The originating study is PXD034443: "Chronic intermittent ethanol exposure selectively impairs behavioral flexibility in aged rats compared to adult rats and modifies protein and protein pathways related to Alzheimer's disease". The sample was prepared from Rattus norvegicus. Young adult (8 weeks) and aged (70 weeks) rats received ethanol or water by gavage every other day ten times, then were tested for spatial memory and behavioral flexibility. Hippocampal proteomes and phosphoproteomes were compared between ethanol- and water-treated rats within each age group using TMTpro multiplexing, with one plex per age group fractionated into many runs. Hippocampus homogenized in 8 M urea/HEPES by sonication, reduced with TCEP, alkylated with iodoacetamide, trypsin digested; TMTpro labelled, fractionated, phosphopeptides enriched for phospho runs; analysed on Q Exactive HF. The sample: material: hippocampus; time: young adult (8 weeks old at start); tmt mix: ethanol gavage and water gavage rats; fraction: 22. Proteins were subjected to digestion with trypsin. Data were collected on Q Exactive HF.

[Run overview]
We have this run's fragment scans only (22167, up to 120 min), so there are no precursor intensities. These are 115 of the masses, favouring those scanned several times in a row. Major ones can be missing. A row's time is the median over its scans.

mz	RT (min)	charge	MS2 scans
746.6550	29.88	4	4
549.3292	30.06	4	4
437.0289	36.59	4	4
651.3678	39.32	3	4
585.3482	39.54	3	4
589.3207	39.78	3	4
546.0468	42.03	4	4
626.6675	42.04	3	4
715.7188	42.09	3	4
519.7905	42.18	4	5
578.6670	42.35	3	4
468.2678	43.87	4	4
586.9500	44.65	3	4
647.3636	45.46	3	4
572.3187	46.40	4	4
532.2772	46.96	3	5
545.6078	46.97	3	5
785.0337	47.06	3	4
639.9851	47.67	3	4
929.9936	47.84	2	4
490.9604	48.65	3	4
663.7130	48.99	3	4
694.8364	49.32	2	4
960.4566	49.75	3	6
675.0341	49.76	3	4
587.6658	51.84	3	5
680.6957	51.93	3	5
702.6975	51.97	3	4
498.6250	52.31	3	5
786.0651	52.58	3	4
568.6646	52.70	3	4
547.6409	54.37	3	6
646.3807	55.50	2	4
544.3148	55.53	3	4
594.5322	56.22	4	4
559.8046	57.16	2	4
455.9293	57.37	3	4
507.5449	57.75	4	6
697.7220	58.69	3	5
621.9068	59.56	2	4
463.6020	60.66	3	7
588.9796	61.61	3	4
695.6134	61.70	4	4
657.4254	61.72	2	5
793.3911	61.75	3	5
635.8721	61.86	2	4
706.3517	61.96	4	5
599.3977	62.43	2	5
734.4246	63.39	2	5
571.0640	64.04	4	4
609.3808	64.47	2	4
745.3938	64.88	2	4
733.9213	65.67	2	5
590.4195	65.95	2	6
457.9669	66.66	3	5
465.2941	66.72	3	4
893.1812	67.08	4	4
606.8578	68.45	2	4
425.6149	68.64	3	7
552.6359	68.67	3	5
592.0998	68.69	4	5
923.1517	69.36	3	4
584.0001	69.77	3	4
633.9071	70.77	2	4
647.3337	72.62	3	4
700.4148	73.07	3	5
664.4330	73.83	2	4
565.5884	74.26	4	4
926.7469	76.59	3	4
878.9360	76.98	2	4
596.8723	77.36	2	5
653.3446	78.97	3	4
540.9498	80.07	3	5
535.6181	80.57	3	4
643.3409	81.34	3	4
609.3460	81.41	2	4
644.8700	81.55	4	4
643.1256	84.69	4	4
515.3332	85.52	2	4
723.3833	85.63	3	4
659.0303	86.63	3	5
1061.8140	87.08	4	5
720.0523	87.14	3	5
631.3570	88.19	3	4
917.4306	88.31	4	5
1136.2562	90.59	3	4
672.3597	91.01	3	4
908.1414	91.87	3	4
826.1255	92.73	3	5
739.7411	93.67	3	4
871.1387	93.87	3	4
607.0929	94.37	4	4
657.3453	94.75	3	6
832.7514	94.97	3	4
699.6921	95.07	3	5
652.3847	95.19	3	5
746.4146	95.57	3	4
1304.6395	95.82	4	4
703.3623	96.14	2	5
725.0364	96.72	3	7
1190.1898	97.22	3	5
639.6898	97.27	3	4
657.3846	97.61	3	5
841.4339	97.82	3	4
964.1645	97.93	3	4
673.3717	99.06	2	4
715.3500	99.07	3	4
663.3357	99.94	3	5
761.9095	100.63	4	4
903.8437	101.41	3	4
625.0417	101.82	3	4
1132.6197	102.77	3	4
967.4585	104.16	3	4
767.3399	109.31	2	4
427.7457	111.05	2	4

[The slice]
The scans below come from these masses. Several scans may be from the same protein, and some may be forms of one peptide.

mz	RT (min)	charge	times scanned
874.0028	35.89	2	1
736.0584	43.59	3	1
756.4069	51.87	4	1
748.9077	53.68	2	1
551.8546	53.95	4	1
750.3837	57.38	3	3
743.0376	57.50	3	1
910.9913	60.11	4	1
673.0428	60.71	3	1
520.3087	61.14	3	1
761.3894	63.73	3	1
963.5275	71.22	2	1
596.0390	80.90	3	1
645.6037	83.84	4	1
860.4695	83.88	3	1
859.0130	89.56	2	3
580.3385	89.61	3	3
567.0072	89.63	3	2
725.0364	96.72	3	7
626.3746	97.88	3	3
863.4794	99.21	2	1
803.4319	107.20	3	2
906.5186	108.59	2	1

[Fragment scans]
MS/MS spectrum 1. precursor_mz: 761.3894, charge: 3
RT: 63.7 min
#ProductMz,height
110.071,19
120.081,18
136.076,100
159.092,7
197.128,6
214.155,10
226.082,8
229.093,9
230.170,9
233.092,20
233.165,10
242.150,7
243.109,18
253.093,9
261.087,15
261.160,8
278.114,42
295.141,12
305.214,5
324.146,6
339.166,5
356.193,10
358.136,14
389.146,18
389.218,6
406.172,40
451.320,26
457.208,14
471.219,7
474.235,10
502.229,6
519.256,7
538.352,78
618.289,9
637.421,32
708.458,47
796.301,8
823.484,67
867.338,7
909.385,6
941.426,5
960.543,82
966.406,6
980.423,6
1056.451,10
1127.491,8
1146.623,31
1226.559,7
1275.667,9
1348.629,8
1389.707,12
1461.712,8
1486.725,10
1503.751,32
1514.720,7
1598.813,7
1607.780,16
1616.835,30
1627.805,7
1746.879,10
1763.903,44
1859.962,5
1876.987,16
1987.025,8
Assigned peaks: 451.320 [y1+], 538.352 [y2+], 637.421 [y3+], 708.458 [y4+], 823.484 [y5+], 960.543 [y6+], 1146.623 [y7+], 1275.667 [y8+], 1389.707 [y9+], 1503.751 [y10+], 1616.835 [y11+], 1763.903 [y12+], 1876.987 [y13+], 278.114 [b2+], 406.172 [b3+], 519.256 [b4+], 1486.725 [y10-NH3+], 1598.813 [y11-H2O+], 1746.879 [y12-NH3+], 1859.962 [y13-NH3+], 1987.025 [y14-H2O+], 261.087 [b2-NH3+], 389.146 [b3-NH3+], 502.229 [b4-NH3+], 214.155 [QL-CO internal], 229.093 [NN internal], 233.165 [LF-CO internal], 242.150 [QL internal], 243.109 [NQ internal], 253.093 [HD internal], 261.160 [LF internal], 324.146 [WH internal], 356.193 [NQL internal], 358.136 [NNE internal], 389.218 [QLF internal], 471.219 [INNE internal], 110.071 [immonium H], 120.081 [immonium F], 136.076 [immonium Y], 159.092 [immonium W], 305.214 [intact tag]
Leading candidate: YNQLFINNEWHDAVSK[TMTpro] [99%]

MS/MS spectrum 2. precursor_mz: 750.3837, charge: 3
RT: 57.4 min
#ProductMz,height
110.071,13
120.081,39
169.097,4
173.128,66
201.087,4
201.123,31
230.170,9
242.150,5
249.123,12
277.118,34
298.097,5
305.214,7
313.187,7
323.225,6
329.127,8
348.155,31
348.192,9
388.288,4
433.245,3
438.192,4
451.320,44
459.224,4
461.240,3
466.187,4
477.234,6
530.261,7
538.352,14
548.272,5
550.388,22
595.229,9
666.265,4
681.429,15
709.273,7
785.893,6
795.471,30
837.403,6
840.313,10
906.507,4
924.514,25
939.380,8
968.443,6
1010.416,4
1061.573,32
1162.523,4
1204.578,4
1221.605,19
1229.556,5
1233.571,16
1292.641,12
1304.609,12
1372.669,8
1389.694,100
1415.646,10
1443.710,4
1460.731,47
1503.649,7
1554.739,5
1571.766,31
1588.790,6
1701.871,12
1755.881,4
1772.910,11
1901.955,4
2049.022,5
Assigned peaks: 451.320 [y1+], 550.388 [y2+], 681.429 [y3+], 795.471 [y4+], 924.514 [y5+], 1061.573 [y6+], 1221.605 [y7+], 1292.641 [y8+], 1389.694 [y9+], 1460.731 [y10+], 1588.790 [y11+], 1701.871 [y12+], 1772.910 [y13+], 1901.955 [y14+], 2049.022 [y15+], 201.123 [b2+], 348.192 [b3+], 477.234 [b4+], 548.272 [b5+], 906.507 [y5-H2O+], 1204.578 [y7-NH3+], 1372.669 [y9-NH3+], 1443.710 [y10-NH3+], 1571.766 [y11-NH3+], 785.893 [y11-H2O++], 1755.881 [y13-NH3+], 459.224 [b4-H2O+], 530.261 [b5-H2O+], 173.128 [a2+], 169.097 [AP internal], 201.087 [EA internal], 242.150 [LQ internal], 249.123 [FE-CO internal], 277.118 [FE internal], 298.097 [C[Carbamidomethyl]H internal], 313.187 [ALQ internal], 329.127 [PAC[Carbamidomethyl] internal], 348.155 [FEA internal], 461.240 [FEAL internal], 466.187 [PAC[Carbamidomethyl]H internal], 595.229 [PAC[Carbamidomethyl]HE internal], 709.273 [PAC[Carbamidomethyl]HEN internal], 110.071 [immonium H], 120.081 [immonium F], 305.214 [intact tag]
Leading candidate: TVFEALQAPAC[Carbamidomethyl]HENMVK[TMTpro] [99%]

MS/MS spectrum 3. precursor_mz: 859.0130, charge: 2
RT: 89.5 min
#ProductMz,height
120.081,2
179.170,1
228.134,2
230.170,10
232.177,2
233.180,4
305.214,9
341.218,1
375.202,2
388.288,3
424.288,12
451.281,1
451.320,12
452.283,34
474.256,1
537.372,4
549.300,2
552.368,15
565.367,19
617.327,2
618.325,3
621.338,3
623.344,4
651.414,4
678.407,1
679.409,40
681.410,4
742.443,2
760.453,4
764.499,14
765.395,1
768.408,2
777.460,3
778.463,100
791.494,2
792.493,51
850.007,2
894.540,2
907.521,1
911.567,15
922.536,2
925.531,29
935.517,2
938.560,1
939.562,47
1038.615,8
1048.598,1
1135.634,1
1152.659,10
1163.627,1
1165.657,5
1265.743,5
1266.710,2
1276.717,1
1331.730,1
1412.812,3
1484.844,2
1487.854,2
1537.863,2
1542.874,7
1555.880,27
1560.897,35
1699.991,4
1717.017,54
Assigned peaks: 451.320 [y1+], 552.368 [y2+], 681.410 [y3+], 778.463 [y4+], 925.531 [y5+], 1038.615 [y6+], 1152.659 [y7+], 1265.743 [y8+], 452.283 [b1+], 565.367 [b2+], 679.409 [b3+], 792.493 [b4+], 939.562 [b5+], 1165.657 [b7+], 1266.710 [b8+], 760.453 [y4-H2O+], 907.521 [y5-H2O+], 1135.634 [y7-NH3+], 922.536 [b5-NH3+], 424.288 [a1+], 537.372 [a2+], 651.414 [a3+], 764.499 [a4+], 911.567 [a5+], 850.007 [p-H2O++], 1717.017 [p+], 228.134 [IN internal], 341.218 [INL internal], 375.202 [NLF internal], 120.081 [immonium F], 305.214 [intact tag]
Leading candidate: [TMTpro]-FINLFPETK[TMTpro] [99%]

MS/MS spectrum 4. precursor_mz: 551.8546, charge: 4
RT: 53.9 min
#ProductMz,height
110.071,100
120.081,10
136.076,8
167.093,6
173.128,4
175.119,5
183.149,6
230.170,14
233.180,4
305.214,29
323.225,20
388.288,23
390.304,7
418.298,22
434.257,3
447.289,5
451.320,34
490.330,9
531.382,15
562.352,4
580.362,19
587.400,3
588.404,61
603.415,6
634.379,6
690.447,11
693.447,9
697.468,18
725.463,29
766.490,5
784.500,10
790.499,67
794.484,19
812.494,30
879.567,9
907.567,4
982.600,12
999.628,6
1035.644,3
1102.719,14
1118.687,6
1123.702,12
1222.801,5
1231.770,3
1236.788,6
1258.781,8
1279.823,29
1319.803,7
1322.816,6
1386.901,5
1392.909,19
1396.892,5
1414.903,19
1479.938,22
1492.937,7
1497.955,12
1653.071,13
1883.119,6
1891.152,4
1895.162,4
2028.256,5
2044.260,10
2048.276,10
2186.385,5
Assigned peaks: 451.320 [y1+], 580.362 [y2+], 693.447 [y3+], 790.499 [y4+], 1222.801 [y5+], 1279.823 [y6+], 1392.909 [y7+], 1479.938 [y8+], 418.298 [b1+], 531.382 [b2+], 588.404 [b3+], 725.463 [b4+], 812.494 [b5+], 982.600 [b7+], 1414.903 [b8+], 562.352 [y2-H2O+], 794.484 [b5-H2O+], 907.567 [b6-H2O+], 1396.892 [b8-H2O+], 390.304 [a1+], 697.468 [a4+], 784.500 [a5+], 1386.901 [a8+], 490.330 [GK[TMTpro] internal], 603.415 [LGK[TMTpro] internal], 690.447 [SLGK[TMTpro] internal], 110.071 [immonium H], 305.214 [intact tag]
Leading candidate: [TMTpro]-LIGHSLGK[TMTpro]PLEK[TMTpro] [99%]

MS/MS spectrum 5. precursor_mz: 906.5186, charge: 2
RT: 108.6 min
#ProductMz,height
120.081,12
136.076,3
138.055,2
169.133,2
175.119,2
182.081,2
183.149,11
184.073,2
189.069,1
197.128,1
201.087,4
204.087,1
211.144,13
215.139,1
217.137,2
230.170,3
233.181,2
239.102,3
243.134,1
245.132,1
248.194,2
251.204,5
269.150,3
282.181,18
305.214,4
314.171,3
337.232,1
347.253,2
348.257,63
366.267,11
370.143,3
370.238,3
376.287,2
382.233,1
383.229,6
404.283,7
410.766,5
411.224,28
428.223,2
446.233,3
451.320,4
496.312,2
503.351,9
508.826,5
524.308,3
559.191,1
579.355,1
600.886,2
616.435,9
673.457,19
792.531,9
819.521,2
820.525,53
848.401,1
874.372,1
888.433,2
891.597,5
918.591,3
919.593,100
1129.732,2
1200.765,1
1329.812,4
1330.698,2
Assigned peaks: 182.081 [y1+], 239.102 [y2+], 370.143 [y3+], 404.283 [b1+], 503.351 [b2+], 616.435 [b3+], 673.457 [b4+], 820.525 [b5+], 919.593 [b6+], 1129.732 [b8+], 1200.765 [b9+], 1329.812 [b10+], 376.287 [a1+], 792.531 [a5+], 891.597 [a6+], 169.133 [VP-CO internal], 183.149 [PL-CO internal], 189.069 [MG internal], 197.128 [VP internal], 201.087 [AE internal], 211.144 [PL internal], 215.139 [EI-CO internal], 217.137 [IM-CO internal], 243.134 [EI internal], 245.132 [IM internal], 282.181 [PLA internal], 314.171 [LAE internal], 411.224 [PLAE internal], 524.308 [PLAEI internal], 120.081 [immonium F], 136.076 [immonium Y], 305.214 [intact tag]
Leading candidate: [TMTpro]-VVLGFVPLAEIMGY [99%]

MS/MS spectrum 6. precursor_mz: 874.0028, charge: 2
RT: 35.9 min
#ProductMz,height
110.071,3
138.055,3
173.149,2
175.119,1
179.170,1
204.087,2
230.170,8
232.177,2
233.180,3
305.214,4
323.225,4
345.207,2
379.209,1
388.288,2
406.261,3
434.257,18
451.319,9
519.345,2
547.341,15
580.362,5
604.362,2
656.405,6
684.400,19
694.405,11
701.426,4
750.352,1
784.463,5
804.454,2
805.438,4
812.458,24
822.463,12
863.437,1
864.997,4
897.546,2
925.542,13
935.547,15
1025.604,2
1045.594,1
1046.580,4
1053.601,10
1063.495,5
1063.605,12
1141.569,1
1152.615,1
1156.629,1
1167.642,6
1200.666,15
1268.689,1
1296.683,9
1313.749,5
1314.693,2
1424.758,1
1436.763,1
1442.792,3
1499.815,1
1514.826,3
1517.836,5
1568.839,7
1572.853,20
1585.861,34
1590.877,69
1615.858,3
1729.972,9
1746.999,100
Assigned peaks: 451.319 [y1+], 580.362 [y2+], 694.405 [y3+], 822.463 [y4+], 935.547 [y5+], 1063.605 [y6+], 1200.666 [y7+], 1313.749 [y8+], 434.257 [b1+], 547.341 [b2+], 684.400 [b3+], 812.458 [b4+], 925.542 [b5+], 1053.601 [b6+], 1167.642 [b7+], 1296.683 [b8+], 804.454 [y4-H2O+], 805.438 [y4-NH3+], 1045.594 [y6-H2O+], 1046.580 [y6-NH3+], 406.261 [a1+], 519.345 [a2+], 656.405 [a3+], 784.463 [a4+], 897.546 [a5+], 1025.604 [a6+], 1268.689 [a8+], 864.997 [p-H2O++], 1746.999 [p+], 379.209 [LHQ internal], 110.071 [immonium H], 305.214 [intact tag]
Leading candidate: [TMTpro]-ELHQLQNEK[TMTpro] [99%]

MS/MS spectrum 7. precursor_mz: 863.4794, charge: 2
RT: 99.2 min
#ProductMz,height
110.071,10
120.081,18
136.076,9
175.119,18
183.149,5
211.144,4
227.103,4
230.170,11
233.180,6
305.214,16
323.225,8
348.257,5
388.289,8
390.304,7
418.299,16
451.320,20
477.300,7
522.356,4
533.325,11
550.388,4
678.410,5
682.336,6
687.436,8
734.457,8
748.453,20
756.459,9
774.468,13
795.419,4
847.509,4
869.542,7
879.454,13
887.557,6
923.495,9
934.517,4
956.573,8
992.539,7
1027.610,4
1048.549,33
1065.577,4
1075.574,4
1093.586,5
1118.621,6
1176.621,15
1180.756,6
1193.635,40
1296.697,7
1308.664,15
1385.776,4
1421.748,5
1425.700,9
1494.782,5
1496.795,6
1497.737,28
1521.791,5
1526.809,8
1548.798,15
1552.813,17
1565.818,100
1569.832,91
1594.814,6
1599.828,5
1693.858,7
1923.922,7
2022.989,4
Assigned peaks: 175.119 [y1+], 847.509 [y7+], 1065.577 [y8+], 1193.635 [y9+], 1308.664 [y10+], 418.299 [b1+], 533.325 [b2+], 879.454 [b4+], 992.539 [b5+], 1093.586 [b6+], 1048.549 [y8-NH3+], 1075.574 [b6-H2O+], 1176.621 [b7-H2O+], 390.304 [a1+], 305.214 [intact tag]
Leading candidate: [TMTpro]-LDQW[Dioxidation]LTTMLLR [90%]

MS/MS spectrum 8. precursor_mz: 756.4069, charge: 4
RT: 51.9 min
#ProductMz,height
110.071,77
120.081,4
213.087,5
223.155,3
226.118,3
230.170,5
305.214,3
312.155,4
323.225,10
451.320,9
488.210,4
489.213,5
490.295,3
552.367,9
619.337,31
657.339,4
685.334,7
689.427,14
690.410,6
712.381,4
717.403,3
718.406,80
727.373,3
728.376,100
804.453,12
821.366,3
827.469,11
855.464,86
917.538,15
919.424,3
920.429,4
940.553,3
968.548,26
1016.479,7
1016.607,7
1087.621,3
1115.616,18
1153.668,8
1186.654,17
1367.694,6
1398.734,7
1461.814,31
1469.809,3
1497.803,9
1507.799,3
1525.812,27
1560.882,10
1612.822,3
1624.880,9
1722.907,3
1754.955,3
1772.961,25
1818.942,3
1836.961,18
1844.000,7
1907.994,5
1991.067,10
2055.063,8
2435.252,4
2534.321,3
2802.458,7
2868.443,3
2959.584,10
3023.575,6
Assigned peaks: 451.320 [y1+], 552.367 [y2+], 689.427 [y3+], 804.453 [y4+], 917.538 [y5+], 1016.607 [y6+], 1153.668 [y7+], 1525.812 [y10+], 1624.880 [y11+], 1836.961 [y13+], 1907.994 [y14+], 2055.063 [y15+], 490.295 [b3+], 619.337 [b4+], 718.406 [b5+], 855.464 [b6+], 968.548 [b7+], 1115.616 [b8+], 1186.654 [b9+], 1398.734 [b11+], 1497.803 [b12+], 1722.907 [b14+], 1461.814 [y10-CH4SO+], 1507.799 [y10-H2O+], 1560.882 [y11-CH4SO+], 1772.961 [y13-CH4SO+], 1818.942 [y13-H2O+], 1844.000 [y14-CH4SO+], 1991.067 [y15-CH4SO+], 690.410 [a5+], 827.469 [a6+], 940.553 [a7+], 1087.621 [a8+], 1469.809 [a12+], 213.087 [PD internal], 226.118 [PQ internal], 312.155 [PDV internal], 110.071 [immonium H], 120.081 [immonium F], 305.214 [intact tag]
Leading candidate: [TMTpro]-GGAEVHIFAPDVPQM[Oxidation]HVIDHTK[TMTpro] [99%]

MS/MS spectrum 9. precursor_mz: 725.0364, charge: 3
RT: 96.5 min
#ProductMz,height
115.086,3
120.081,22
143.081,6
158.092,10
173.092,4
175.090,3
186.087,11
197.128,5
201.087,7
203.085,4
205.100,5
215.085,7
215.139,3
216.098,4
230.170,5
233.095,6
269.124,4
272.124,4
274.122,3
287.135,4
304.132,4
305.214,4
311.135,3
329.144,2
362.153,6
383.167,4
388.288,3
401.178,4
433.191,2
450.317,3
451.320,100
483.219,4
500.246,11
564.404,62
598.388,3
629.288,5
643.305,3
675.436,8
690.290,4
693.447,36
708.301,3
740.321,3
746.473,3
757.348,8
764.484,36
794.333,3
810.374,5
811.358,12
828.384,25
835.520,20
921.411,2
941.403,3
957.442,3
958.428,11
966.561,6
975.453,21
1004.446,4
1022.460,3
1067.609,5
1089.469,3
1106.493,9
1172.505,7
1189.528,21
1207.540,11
Assigned peaks: nothing assigned
Leading candidate: unassigned

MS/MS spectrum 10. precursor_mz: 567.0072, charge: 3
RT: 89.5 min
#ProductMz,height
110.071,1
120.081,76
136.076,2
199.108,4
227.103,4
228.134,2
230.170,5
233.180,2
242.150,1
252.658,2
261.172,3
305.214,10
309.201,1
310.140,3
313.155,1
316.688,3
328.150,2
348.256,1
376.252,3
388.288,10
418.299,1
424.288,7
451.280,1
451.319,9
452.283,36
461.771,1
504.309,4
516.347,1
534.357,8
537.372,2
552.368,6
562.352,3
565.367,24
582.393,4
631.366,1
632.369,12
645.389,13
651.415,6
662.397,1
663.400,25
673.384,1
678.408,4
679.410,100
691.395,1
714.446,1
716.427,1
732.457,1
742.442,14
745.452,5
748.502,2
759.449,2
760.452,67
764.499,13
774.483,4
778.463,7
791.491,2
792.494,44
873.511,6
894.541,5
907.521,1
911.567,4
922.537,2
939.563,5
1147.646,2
Compared with scan 3, the neutral mass is about 18.01 Da lighter. Shared peaks include scan 3's b1+, b2+, b3+, b4+, b5+ and y1+. Moved by the same mass: that scan's y2+ to 534.357, y3+ to 663.400, y4+ to 760.452, y5+ to 907.521.
Assigned peaks: 451.319 [y1+], 534.357 [y2+], 663.400 [y3+], 760.452 [y4+], 907.521 [y5+], 452.283 [b1+], 565.367 [b2+], 679.410 [b3+], 792.494 [b4+], 939.563 [b5+], 516.347 [y2-H2O+], 645.389 [y3-H2O+], 742.442 [y4-H2O+], 774.483 [b4-H2O+], 922.537 [b5-NH3+], 1147.646 [b7-H2O+], 424.288 [a1+], 537.372 [a2+], 651.415 [a3+], 764.499 [a4+], 911.567 [a5+], 199.108 [PE-CO internal], 227.103 [PE internal], 228.134 [IN internal], 310.140 [PET[Dehydrated] internal], 120.081 [immonium F], 305.214 [intact tag]
Leading candidate: [TMTpro]-FINLFPET[Dehydrated]K[TMTpro] [50%]; [TMTpro]-FINLFPE[Dehydrated]TK[TMTpro] [40%]

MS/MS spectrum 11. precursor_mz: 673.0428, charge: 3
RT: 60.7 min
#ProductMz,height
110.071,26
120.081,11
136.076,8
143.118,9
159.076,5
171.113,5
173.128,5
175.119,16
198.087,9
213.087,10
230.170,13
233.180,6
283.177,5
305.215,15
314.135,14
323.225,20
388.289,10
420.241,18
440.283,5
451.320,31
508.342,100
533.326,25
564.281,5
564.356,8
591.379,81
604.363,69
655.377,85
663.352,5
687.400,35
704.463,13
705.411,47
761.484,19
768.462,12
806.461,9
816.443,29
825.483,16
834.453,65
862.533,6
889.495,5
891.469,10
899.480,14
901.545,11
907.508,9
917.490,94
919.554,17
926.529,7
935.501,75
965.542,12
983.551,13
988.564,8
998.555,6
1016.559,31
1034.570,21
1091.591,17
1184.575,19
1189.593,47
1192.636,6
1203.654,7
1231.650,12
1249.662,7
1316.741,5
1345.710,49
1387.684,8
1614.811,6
Assigned peaks: 451.320 [y1+], 508.342 [y2+], 655.377 [y3+], 768.462 [y4+], 825.483 [y5+], 926.529 [y6+], 983.551 [y7+], 420.241 [b1+], 533.326 [b2+], 604.363 [b3+], 705.411 [b4+], 834.453 [b5+], 935.501 [b6+], 1034.570 [b7+], 1091.591 [b8+], 1192.636 [b9+], 1249.662 [b10+], 591.379 [y3-CH4SO+], 704.463 [y4-CH4SO+], 761.484 [y5-CH4SO+], 862.533 [y6-CH4SO+], 919.554 [y7-CH4SO+], 965.542 [y7-H2O+], 687.400 [b4-H2O+], 816.443 [b5-H2O+], 917.490 [b6-H2O+], 1016.559 [b7-H2O+], 1231.650 [b10-H2O+], 806.461 [a5+], 907.508 [a6+], 143.118 [GI-CO internal], 159.076 [GT internal], 171.113 [GI internal], 305.215 [intact tag]
Leading candidate: [TMTpro]-DIATETVGTGIM[Oxidation]GK[TMTpro] [99%]

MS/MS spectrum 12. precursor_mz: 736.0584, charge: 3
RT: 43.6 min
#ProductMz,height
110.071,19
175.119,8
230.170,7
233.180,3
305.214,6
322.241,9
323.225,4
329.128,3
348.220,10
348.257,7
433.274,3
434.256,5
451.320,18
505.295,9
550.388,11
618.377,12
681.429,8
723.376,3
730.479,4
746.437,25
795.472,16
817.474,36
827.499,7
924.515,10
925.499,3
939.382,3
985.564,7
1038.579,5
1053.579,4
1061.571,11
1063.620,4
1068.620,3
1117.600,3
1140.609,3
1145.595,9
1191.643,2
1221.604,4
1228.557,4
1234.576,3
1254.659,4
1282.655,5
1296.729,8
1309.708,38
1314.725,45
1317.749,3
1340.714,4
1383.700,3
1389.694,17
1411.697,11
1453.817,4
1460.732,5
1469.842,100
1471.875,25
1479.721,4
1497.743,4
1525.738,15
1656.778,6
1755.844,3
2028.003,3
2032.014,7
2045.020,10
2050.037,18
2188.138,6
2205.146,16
Relative to scan 2, the neutral mass is about 42.98 Da lighter. Recurring here: scan 2's y2+, y3+, y4+, y5+, y6+, y7+, y9+ and y10+. Shifted by that mass: scan 2's b4+ to 434.256 (b1+ here), b5+ to 505.295 (b2+ here).
Assigned peaks: 451.320 [y1+], 550.388 [y2+], 681.429 [y3+], 795.472 [y4+], 924.515 [y5+], 1061.571 [y6+], 1221.604 [y7+], 1389.694 [y9+], 1460.732 [y10+], 434.256 [b1+], 505.295 [b2+], 618.377 [b3+], 746.437 [b4+], 817.474 [b5+], 985.564 [b7+], 1145.595 [b8+], 1282.655 [b9+], 1411.697 [b10+], 1525.738 [b11+], 1656.778 [b12+], 1755.844 [b13+], 1117.600 [a8+], 1254.659 [a9+], 1383.700 [a10+], 1497.743 [a11+], 329.128 [PAC[Carbamidomethyl] internal], 110.071 [immonium H], 305.214 [intact tag]
Leading candidate: [TMTpro]-EALQAPAC[Carbamidomethyl]HENMVK[TMTpro] [99%]

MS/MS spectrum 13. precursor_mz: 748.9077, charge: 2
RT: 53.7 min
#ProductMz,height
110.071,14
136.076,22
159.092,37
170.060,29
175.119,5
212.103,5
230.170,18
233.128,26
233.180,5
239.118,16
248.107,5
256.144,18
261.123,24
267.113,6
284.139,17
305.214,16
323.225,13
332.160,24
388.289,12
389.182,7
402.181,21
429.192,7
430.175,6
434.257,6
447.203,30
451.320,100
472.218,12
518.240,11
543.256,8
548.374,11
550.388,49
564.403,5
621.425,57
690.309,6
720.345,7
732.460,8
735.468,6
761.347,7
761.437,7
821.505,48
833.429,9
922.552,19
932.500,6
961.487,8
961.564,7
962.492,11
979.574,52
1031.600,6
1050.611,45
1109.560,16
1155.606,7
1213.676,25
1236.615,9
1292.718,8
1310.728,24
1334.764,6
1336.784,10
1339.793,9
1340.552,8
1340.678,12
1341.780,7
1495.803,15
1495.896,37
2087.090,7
Assigned peaks: 451.320 [y1+], 550.388 [y2+], 621.425 [y3+], 821.505 [y5+], 922.552 [y6+], 979.574 [y7+], 1050.611 [y8+], 1213.676 [y9+], 1310.728 [y10+], 284.139 [b2+], 447.203 [b3+], 518.240 [b4+], 732.460 [y4-H2O+], 961.564 [y7-H2O+], 1292.718 [y10-H2O+], 429.192 [b3-H2O+], 256.144 [a2+], 233.128 [PY-CO internal], 261.123 [PY internal], 332.160 [PYA internal], 389.182 [PYAG internal], 136.076 [immonium Y], 159.092 [immonium W], 305.214 [intact tag]
Leading candidate: WPYAGTAEAVK[TMTpro] [99%]

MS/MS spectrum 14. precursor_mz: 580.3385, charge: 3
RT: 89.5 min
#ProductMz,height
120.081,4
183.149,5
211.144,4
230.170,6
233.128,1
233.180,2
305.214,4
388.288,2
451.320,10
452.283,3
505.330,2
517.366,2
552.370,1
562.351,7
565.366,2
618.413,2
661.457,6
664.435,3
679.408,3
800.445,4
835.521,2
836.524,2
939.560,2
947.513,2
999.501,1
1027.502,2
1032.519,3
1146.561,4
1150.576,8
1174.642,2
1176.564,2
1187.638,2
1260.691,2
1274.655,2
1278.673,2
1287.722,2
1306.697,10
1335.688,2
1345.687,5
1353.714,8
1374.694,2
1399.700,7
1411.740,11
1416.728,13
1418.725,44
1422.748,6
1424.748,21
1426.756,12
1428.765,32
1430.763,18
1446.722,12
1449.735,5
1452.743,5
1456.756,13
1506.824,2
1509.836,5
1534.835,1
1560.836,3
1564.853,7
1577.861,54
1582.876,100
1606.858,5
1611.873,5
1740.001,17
Assigned peaks: 451.320 [y1+], 552.370 [y2+], 800.445 [y4+], 947.513 [y5+], 1174.642 [y7+], 1287.722 [y8+], 452.283 [b1+], 565.366 [b2+], 679.408 [b3+], 939.560 [b5+], 1187.638 [b7+], 120.081 [immonium F], 305.214 [intact tag]
Leading candidate: [TMTpro]-FINLFPETK[TMTpro] and a sodium ion in place of a proton (+21.982 Da), position not fixed by the fragments [40%]

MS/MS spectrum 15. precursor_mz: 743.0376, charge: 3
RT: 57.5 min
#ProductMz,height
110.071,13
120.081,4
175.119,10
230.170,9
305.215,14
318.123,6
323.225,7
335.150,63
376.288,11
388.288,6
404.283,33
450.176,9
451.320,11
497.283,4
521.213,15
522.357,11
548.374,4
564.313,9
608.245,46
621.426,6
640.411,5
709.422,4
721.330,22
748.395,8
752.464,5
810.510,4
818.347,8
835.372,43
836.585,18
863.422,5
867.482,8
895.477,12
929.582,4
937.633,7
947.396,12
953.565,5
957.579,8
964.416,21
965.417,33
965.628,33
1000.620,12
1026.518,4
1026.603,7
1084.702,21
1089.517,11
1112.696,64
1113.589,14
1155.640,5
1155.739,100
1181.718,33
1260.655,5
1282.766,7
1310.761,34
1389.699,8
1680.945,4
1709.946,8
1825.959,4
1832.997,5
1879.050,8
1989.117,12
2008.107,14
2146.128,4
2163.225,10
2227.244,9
Assigned peaks: 175.119 [y1+], 335.150 [y2+], 450.176 [y3+], 521.213 [y4+], 608.245 [y5+], 721.330 [y6+], 835.372 [y7+], 964.416 [y8+], 404.283 [b1+], 836.585 [b2+], 965.628 [b3+], 1112.696 [b4+], 318.123 [y2-NH3+], 818.347 [y7-NH3+], 947.396 [y8-NH3+], 376.288 [a1+], 937.633 [a3+], 1084.702 [a4+], 709.422 [K[TMTpro]EF internal], 120.081 [immonium F], 305.215 [intact tag]
Leading candidate: [TMTpro]-VK[TMTpro]EFC[Trioxidation]ENLSADC[Carbamidomethyl]R [90%]

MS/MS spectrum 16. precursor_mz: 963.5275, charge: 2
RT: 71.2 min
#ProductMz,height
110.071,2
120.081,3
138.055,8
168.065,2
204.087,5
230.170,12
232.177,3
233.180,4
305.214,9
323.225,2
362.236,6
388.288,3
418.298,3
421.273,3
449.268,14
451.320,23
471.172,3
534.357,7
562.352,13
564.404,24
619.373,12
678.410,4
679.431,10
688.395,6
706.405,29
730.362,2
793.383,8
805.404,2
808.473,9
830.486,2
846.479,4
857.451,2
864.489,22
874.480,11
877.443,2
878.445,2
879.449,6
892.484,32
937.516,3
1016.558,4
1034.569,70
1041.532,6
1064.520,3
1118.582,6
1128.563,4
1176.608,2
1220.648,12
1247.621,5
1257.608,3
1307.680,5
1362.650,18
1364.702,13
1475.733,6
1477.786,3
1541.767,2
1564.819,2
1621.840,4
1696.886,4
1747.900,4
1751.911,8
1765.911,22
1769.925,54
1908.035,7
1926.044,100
Assigned peaks: 451.320 [y1+], 564.404 [y2+], 679.431 [y3+], 808.473 [y4+], 937.516 [y5+], 1034.569 [y6+], 1220.648 [y7+], 1307.680 [y8+], 1364.702 [y9+], 1477.786 [y10+], 1564.819 [y11+], 362.236 [b1+], 449.268 [b2+], 562.352 [b3+], 619.373 [b4+], 706.405 [b5+], 892.484 [b6+], 1118.582 [b8+], 1247.621 [b9+], 1362.650 [b10+], 1475.733 [b11+], 1016.558 [y6-H2O+], 688.395 [b5-H2O+], 874.480 [b6-H2O+], 421.273 [a2+], 534.357 [a3+], 678.410 [a5+], 864.489 [a6+], 1926.044 [p+], 471.172 [PEED internal], 305.214 [intact tag]
Leading candidate: [TMTpro]-GSIGSWPEEDLK[TMTpro] [99%]

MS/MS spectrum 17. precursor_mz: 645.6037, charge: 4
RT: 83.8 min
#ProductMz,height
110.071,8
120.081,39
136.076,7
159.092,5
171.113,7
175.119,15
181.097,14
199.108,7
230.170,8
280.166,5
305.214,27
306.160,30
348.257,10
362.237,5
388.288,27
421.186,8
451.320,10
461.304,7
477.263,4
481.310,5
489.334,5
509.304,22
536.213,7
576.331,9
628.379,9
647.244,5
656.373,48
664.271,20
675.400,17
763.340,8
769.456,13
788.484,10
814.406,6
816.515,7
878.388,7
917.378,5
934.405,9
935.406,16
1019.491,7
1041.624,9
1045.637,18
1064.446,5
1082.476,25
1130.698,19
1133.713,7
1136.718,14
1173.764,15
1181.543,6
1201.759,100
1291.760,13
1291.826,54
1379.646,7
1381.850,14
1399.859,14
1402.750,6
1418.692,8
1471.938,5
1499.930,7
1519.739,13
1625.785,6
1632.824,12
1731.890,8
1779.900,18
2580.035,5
Assigned peaks: 175.119 [y1+], 306.160 [y2+], 421.186 [y3+], 536.213 [y4+], 664.271 [y5+], 763.340 [y6+], 934.405 [y8+], 362.237 [b1+], 509.304 [b2+], 656.373 [b3+], 769.456 [b4+], 1201.759 [b5+], 1399.859 [b7+], 647.244 [y5-NH3+], 917.378 [y8-NH3+], 1064.446 [y9-NH3+], 1381.850 [b7-H2O+], 481.310 [a2+], 628.379 [a3+], 1173.764 [a5+], 171.113 [PT-CO internal], 181.097 [PT-H2O internal], 199.108 [PT internal], 120.081 [immonium F], 305.214 [intact tag]
Leading candidate: [TMTpro]-GFFIK[TMTpro]PTVFGNVQDDMR [99%]

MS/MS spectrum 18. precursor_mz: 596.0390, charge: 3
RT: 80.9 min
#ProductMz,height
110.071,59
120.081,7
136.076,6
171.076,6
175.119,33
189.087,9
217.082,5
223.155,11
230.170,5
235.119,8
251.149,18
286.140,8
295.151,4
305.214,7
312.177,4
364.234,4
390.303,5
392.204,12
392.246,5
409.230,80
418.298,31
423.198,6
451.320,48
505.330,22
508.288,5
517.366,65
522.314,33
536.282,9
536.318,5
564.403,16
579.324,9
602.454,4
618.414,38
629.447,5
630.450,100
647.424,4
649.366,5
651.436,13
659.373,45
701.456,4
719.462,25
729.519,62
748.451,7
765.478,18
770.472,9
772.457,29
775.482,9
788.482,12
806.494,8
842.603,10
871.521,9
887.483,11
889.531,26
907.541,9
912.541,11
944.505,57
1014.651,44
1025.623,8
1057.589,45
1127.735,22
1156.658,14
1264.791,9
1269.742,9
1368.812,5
Assigned peaks: 175.119 [y1+], 312.177 [y2+], 409.230 [y3+], 522.314 [y4+], 659.373 [y5+], 772.457 [y6+], 887.483 [y7+], 944.505 [y8+], 1057.589 [y9+], 1156.658 [y10+], 1269.742 [y11+], 1368.812 [y12+], 418.298 [b1+], 517.366 [b2+], 630.450 [b3+], 729.519 [b4+], 842.603 [b5+], 1014.651 [b7+], 1127.735 [b8+], 1264.791 [b9+], 806.494 [b12++], 295.151 [y2-NH3+], 392.204 [y3-NH3+], 390.303 [a1+], 602.454 [a3+], 223.155 [LH-CO internal], 235.119 [PH internal], 251.149 [LH internal], 286.140 [LGD internal], 364.234 [LHI internal], 423.198 [GDLH internal], 110.071 [immonium H], 305.214 [intact tag]
Leading candidate: [TMTpro]-LVLVLGDLHIPHR [99%]

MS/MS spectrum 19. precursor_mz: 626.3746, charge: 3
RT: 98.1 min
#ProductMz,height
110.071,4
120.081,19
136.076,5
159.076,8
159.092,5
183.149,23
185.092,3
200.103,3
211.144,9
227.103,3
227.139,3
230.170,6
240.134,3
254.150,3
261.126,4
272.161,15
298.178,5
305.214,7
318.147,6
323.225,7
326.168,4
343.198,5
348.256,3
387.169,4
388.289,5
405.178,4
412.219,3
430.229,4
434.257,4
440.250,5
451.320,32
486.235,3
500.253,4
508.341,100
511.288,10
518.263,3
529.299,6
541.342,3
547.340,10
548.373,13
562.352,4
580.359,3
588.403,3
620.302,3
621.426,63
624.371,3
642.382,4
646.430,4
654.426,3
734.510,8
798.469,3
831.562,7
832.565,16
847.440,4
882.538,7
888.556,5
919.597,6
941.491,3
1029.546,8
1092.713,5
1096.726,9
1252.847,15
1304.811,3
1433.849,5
Assigned peaks: 451.320 [y1+], 508.341 [y2+], 621.426 [y3+], 734.510 [y4+], 831.562 [y5+], 159.076 [b2+], 272.161 [b3+], 343.198 [b4+], 430.229 [b5+], 529.299 [b6+], 642.382 [b7+], 254.150 [b3-H2O+], 412.219 [b5-H2O+], 511.288 [b6-H2O+], 624.371 [b7-H2O+], 183.149 [PI-CO internal], 185.092 [SP internal], 211.144 [PI internal], 261.126 [IM[Oxidation] internal], 298.178 [LSP internal], 318.147 [IM[Oxidation]G internal], 405.178 [M[Oxidation]GLS internal], 305.214 [intact tag]
Leading candidate: SALASVIM[Oxidation]GLSPILGK[TMTpro] [99%]

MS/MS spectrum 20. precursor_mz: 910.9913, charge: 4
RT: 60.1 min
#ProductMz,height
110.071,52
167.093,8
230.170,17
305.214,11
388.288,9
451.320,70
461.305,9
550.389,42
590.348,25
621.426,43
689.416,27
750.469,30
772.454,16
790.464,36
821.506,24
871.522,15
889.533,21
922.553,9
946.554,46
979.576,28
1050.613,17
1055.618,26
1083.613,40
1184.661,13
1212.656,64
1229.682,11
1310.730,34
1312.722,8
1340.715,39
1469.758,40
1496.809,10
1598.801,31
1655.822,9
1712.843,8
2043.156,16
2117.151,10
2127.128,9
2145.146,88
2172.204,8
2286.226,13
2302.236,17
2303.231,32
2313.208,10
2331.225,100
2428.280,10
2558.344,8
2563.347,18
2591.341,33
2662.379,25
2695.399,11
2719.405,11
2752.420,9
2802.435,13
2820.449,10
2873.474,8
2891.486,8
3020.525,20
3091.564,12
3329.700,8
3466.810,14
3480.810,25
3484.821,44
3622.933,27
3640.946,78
Compared with scan 13, the neutral mass is about 2144.14 Da heavier. Recurring here: that scan's y1+, y2+, y3+, y5+, y6+, y7+, y8+ and y10+. Moved by the same mass: scan 13's b2+ to 2428.280 (b17+ here), b3+ to 2591.341 (b18+ here), b4+ to 2662.379 (b19+ here).
Assigned peaks: 451.320 [y1+], 550.389 [y2+], 621.426 [y3+], 750.469 [y4+], 821.506 [y5+], 922.553 [y6+], 979.576 [y7+], 1050.613 [y8+], 1310.730 [y10+], 1496.809 [y11+], 2043.156 [y14+], 2172.204 [y15+], 2558.344 [y18+], 2695.399 [y19+], 2752.420 [y20+], 461.305 [b2+], 590.348 [b3+], 689.416 [b4+], 790.464 [b5+], 889.533 [b6+], 946.554 [b7+], 1083.613 [b8+], 1212.656 [b9+], 1340.715 [b10+], 1469.758 [b11+], 1598.801 [b12+], 1655.822 [b13+], 1712.843 [b14+], 2145.146 [b15+], 2331.225 [b16+], 2428.280 [b17+], 2591.341 [b18+], 2662.379 [b19+], 2719.405 [b20+], 2820.449 [b21+], 2891.486 [b22+], 3020.525 [b23+], 3091.564 [b24+], 772.454 [b5-H2O+], 871.522 [b6-H2O+], 2127.128 [b15-H2O+], 2313.208 [b16-H2O+], 2802.435 [b21-H2O+], 2873.474 [b22-H2O+], 1055.618 [a8+], 1184.661 [a9+], 1312.722 [a10+], 2117.151 [a15+], 2303.231 [a16+], 2563.347 [a18+], 3640.946 [p+], 110.071 [immonium H], 305.214 [intact tag]
Leading candidate: [TMTpro]-GVEVTVGHEQEEGGK[TMTpro]WPYAGTAEAVK[TMTpro] [99%]

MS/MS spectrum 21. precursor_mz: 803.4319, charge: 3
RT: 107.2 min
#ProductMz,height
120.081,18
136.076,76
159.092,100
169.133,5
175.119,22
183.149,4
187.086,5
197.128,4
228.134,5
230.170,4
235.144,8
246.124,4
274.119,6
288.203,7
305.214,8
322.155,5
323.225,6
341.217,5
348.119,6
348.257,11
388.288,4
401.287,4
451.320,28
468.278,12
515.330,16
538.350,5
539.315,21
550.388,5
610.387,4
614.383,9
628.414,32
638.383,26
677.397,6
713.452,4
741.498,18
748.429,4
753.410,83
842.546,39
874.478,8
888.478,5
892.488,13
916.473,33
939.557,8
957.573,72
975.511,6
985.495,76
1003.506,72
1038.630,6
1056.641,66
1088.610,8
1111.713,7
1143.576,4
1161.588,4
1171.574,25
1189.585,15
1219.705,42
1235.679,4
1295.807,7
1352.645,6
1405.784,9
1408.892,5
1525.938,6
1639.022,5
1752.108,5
Assigned peaks: 175.119 [y1+], 288.203 [y2+], 401.287 [y3+], 515.330 [y4+], 628.414 [y5+], 741.498 [y6+], 842.546 [y7+], 957.573 [y8+], 1056.641 [y9+], 1219.705 [y10+], 1405.784 [y11+], 468.278 [b1+], 539.315 [b2+], 638.383 [b3+], 753.410 [b4+], 916.473 [b5+], 1003.506 [b6+], 1189.585 [b7+], 1352.645 [b8+], 939.557 [y8-H2O+], 1038.630 [y9-H2O+], 985.495 [b6-H2O+], 1171.574 [b7-H2O+], 610.387 [a3+], 888.478 [a5+], 975.511 [a6+], 1161.588 [a7+], 228.134 [LN internal], 246.124 [SW-CO internal], 274.119 [SW internal], 341.217 [ILN internal], 136.076 [immonium Y], 159.092 [immonium W], 305.214 [intact tag]
Leading candidate: [TMTpro]-YAVDYSWYVDTILNLIR [99%]

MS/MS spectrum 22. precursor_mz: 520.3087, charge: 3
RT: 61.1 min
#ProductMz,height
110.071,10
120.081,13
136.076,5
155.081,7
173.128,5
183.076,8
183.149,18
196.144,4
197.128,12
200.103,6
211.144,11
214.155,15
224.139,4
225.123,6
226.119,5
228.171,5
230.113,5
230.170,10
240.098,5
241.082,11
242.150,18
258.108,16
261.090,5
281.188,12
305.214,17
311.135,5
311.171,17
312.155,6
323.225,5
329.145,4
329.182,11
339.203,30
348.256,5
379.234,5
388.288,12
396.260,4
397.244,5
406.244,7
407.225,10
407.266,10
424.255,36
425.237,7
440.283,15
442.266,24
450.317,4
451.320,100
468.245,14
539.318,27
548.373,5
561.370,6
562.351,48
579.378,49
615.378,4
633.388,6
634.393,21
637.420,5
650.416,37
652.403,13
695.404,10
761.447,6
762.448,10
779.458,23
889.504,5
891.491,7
Assigned peaks: 451.320 [y1+], 579.378 [y2+], 650.416 [y3+], 779.458 [y4+], 242.150 [b2+], 329.182 [b3+], 442.266 [b4+], 539.318 [b5+], 652.403 [b6+], 561.370 [y2-H2O+], 562.351 [y2-NH3+], 633.388 [y3-NH3+], 761.447 [y4-H2O+], 889.504 [y5-H2O+], 224.139 [b2-H2O+], 225.123 [b2-NH3+], 311.171 [b3-H2O+], 312.155 [b3-NH3+], 424.255 [b4-H2O+], 425.237 [b4-NH3+], 634.393 [b6-H2O+], 762.448 [b7-H2O+], 891.491 [b8-H2O+], 214.155 [a2+], 183.149 [LP-CO internal], 200.103 [AQ internal], 211.144 [LP internal], 230.113 [QE-CO internal], 240.098 [QE-H2O internal], 258.108 [QE internal], 311.135 [QEA-H2O internal], 329.145 [QEA internal], 339.203 [PLQ internal], 468.245 [PLQE internal], 305.214 [intact tag]
Leading candidate: QLSLPLQEAQK[TMTpro] [99%]

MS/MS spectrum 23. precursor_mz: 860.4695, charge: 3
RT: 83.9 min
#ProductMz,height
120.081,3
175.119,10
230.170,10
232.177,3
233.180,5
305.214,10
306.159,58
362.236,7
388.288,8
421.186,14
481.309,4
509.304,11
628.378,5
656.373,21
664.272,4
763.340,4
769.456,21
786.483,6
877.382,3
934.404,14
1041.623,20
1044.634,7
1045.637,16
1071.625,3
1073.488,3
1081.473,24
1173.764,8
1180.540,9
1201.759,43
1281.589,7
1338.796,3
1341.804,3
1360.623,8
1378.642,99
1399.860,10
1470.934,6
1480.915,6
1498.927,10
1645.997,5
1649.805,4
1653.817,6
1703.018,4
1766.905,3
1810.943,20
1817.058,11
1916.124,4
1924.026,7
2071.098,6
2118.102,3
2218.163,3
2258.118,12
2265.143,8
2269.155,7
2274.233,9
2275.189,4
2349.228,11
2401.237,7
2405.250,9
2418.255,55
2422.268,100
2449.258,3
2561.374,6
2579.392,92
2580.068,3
Same neutral mass as scan 17, at another charge and at about the same time. The peaks in common include scan 17's b5+, b7+, y1+, y2+, y3+, y5+, y6+ and y8+.
Assigned peaks: 175.119 [y1+], 306.159 [y2+], 421.186 [y3+], 664.272 [y5+], 763.340 [y6+], 877.382 [y7+], 934.404 [y8+], 1081.473 [y9+], 1180.540 [y10+], 1281.589 [y11+], 1378.642 [y12+], 1810.943 [y13+], 1924.026 [y14+], 2071.098 [y15+], 2218.163 [y16+], 362.236 [b1+], 509.304 [b2+], 656.373 [b3+], 769.456 [b4+], 1201.759 [b5+], 1399.860 [b7+], 1498.927 [b8+], 1645.997 [b9+], 1703.018 [b10+], 1817.058 [b11+], 1916.124 [b12+], 2274.233 [b15+], 1360.623 [y12-H2O+], 1480.915 [b8-H2O+], 481.309 [a2+], 628.378 [a3+], 1173.764 [a5+], 1470.934 [a8+], 2579.392 [p+], 120.081 [immonium F], 305.214 [intact tag]
Leading candidate: [TMTpro]-GFFIK[TMTpro]PTVFGNVQDDMR [99%]

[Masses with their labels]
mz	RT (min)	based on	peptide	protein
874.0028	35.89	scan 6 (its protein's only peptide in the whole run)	[TMTpro]-ELHQLQNEK[TMTpro]	Slk (rests on one peptide)
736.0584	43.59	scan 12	[TMTpro]-EALQAPAC[Carbamidomethyl]HENMVK[TMTpro]	Ap2a1
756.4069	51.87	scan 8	[TMTpro]-GGAEVHIFAPDVPQM[Oxidation]HVIDHTK[TMTpro]	ES1 protein homolog, mitochondrial (P56571)
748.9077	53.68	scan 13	WPYAGTAEAVK[TMTpro]	ES1 protein homolog, mitochondrial (P56571)
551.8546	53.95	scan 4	[TMTpro]-LIGHSLGK[TMTpro]PLEK[TMTpro]	Rab3gap1
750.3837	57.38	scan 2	TVFEALQAPAC[Carbamidomethyl]HENMVK[TMTpro]	Ap2a1
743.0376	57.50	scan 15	[TMTpro]-VK[TMTpro]EFC[Trioxidation]ENLSADC[Carbamidomethyl]R	Ppp2r1a
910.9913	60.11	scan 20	[TMTpro]-GVEVTVGHEQEEGGK[TMTpro]WPYAGTAEAVK[TMTpro]	ES1 protein homolog, mitochondrial (P56571)
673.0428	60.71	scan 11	[TMTpro]-DIATETVGTGIM[Oxidation]GK[TMTpro]	Ocrl
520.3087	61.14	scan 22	QLSLPLQEAQK[TMTpro]	Ap2a1
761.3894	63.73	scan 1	YNQLFINNEWHDAVSK[TMTpro]	Aldh1b1
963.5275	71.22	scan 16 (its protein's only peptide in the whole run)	[TMTpro]-GSIGSWPEEDLK[TMTpro]	Mvk (rests on one peptide)
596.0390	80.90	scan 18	[TMTpro]-LVLVLGDLHIPHR	Vps29
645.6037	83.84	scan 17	[TMTpro]-GFFIK[TMTpro]PTVFGNVQDDMR	Aldh1b1
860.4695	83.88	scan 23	[TMTpro]-GFFIK[TMTpro]PTVFGNVQDDMR	Aldh1b1
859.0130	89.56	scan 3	[TMTpro]-FINLFPETK[TMTpro]	Ap2a1
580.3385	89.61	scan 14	[TMTpro]-FINLFPETK[TMTpro] and a sodium ion in place of a proton (+21.982 Da), position not fixed by the fragments (only a guess)	Ap2a1, if the peptide is right
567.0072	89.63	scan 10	[TMTpro]-FINLFPET[Dehydrated]K[TMTpro] (site uncertain)	Ap2a1
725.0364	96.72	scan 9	unassigned	-
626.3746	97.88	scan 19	SALASVIM[Oxidation]GLSPILGK[TMTpro]	Ppp2r1a
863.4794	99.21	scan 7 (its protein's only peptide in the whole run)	[TMTpro]-LDQW[Dioxidation]LTTMLLR	Napb (or a close relative) (rests on one peptide)
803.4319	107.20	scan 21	[TMTpro]-YAVDYSWYVDTILNLIR	Ap2a1
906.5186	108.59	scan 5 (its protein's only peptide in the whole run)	[TMTpro]-VVLGFVPLAEIMGY	Gfm2 (rests on one peptide)

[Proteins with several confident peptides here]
- Scans 1, 17 and 23: 2 peptides of Aldehyde dehydrogenase X, mitochondrial (Aldh1b1, Q66HF8). These scans cover residues 38-53 and 397-413 of its 519 residues.
- Scans 2, 3, 10, 12, 21 and 22: 5 peptides of AP-2 complex subunit alpha (Ap2a1, A0A8I6A4J2). These scans cover residues 470-486, 517-533, 583-591 and 921-931 of its 1017 residues. Scan 14 may belong here too.
- Scans 8, 13 and 20: 3 peptides of ES1 protein homolog, mitochondrial (P56571). These scans cover residues 71-92 and 187-212 of its 266 residues.
- Scans 15 and 19: 2 peptides of Protein phosphatase 2 scaffold subunit A alpha (Ppp2r1a, A0ABK0M661). These scans cover residues 306-318 and 343-358 of its 593 residues.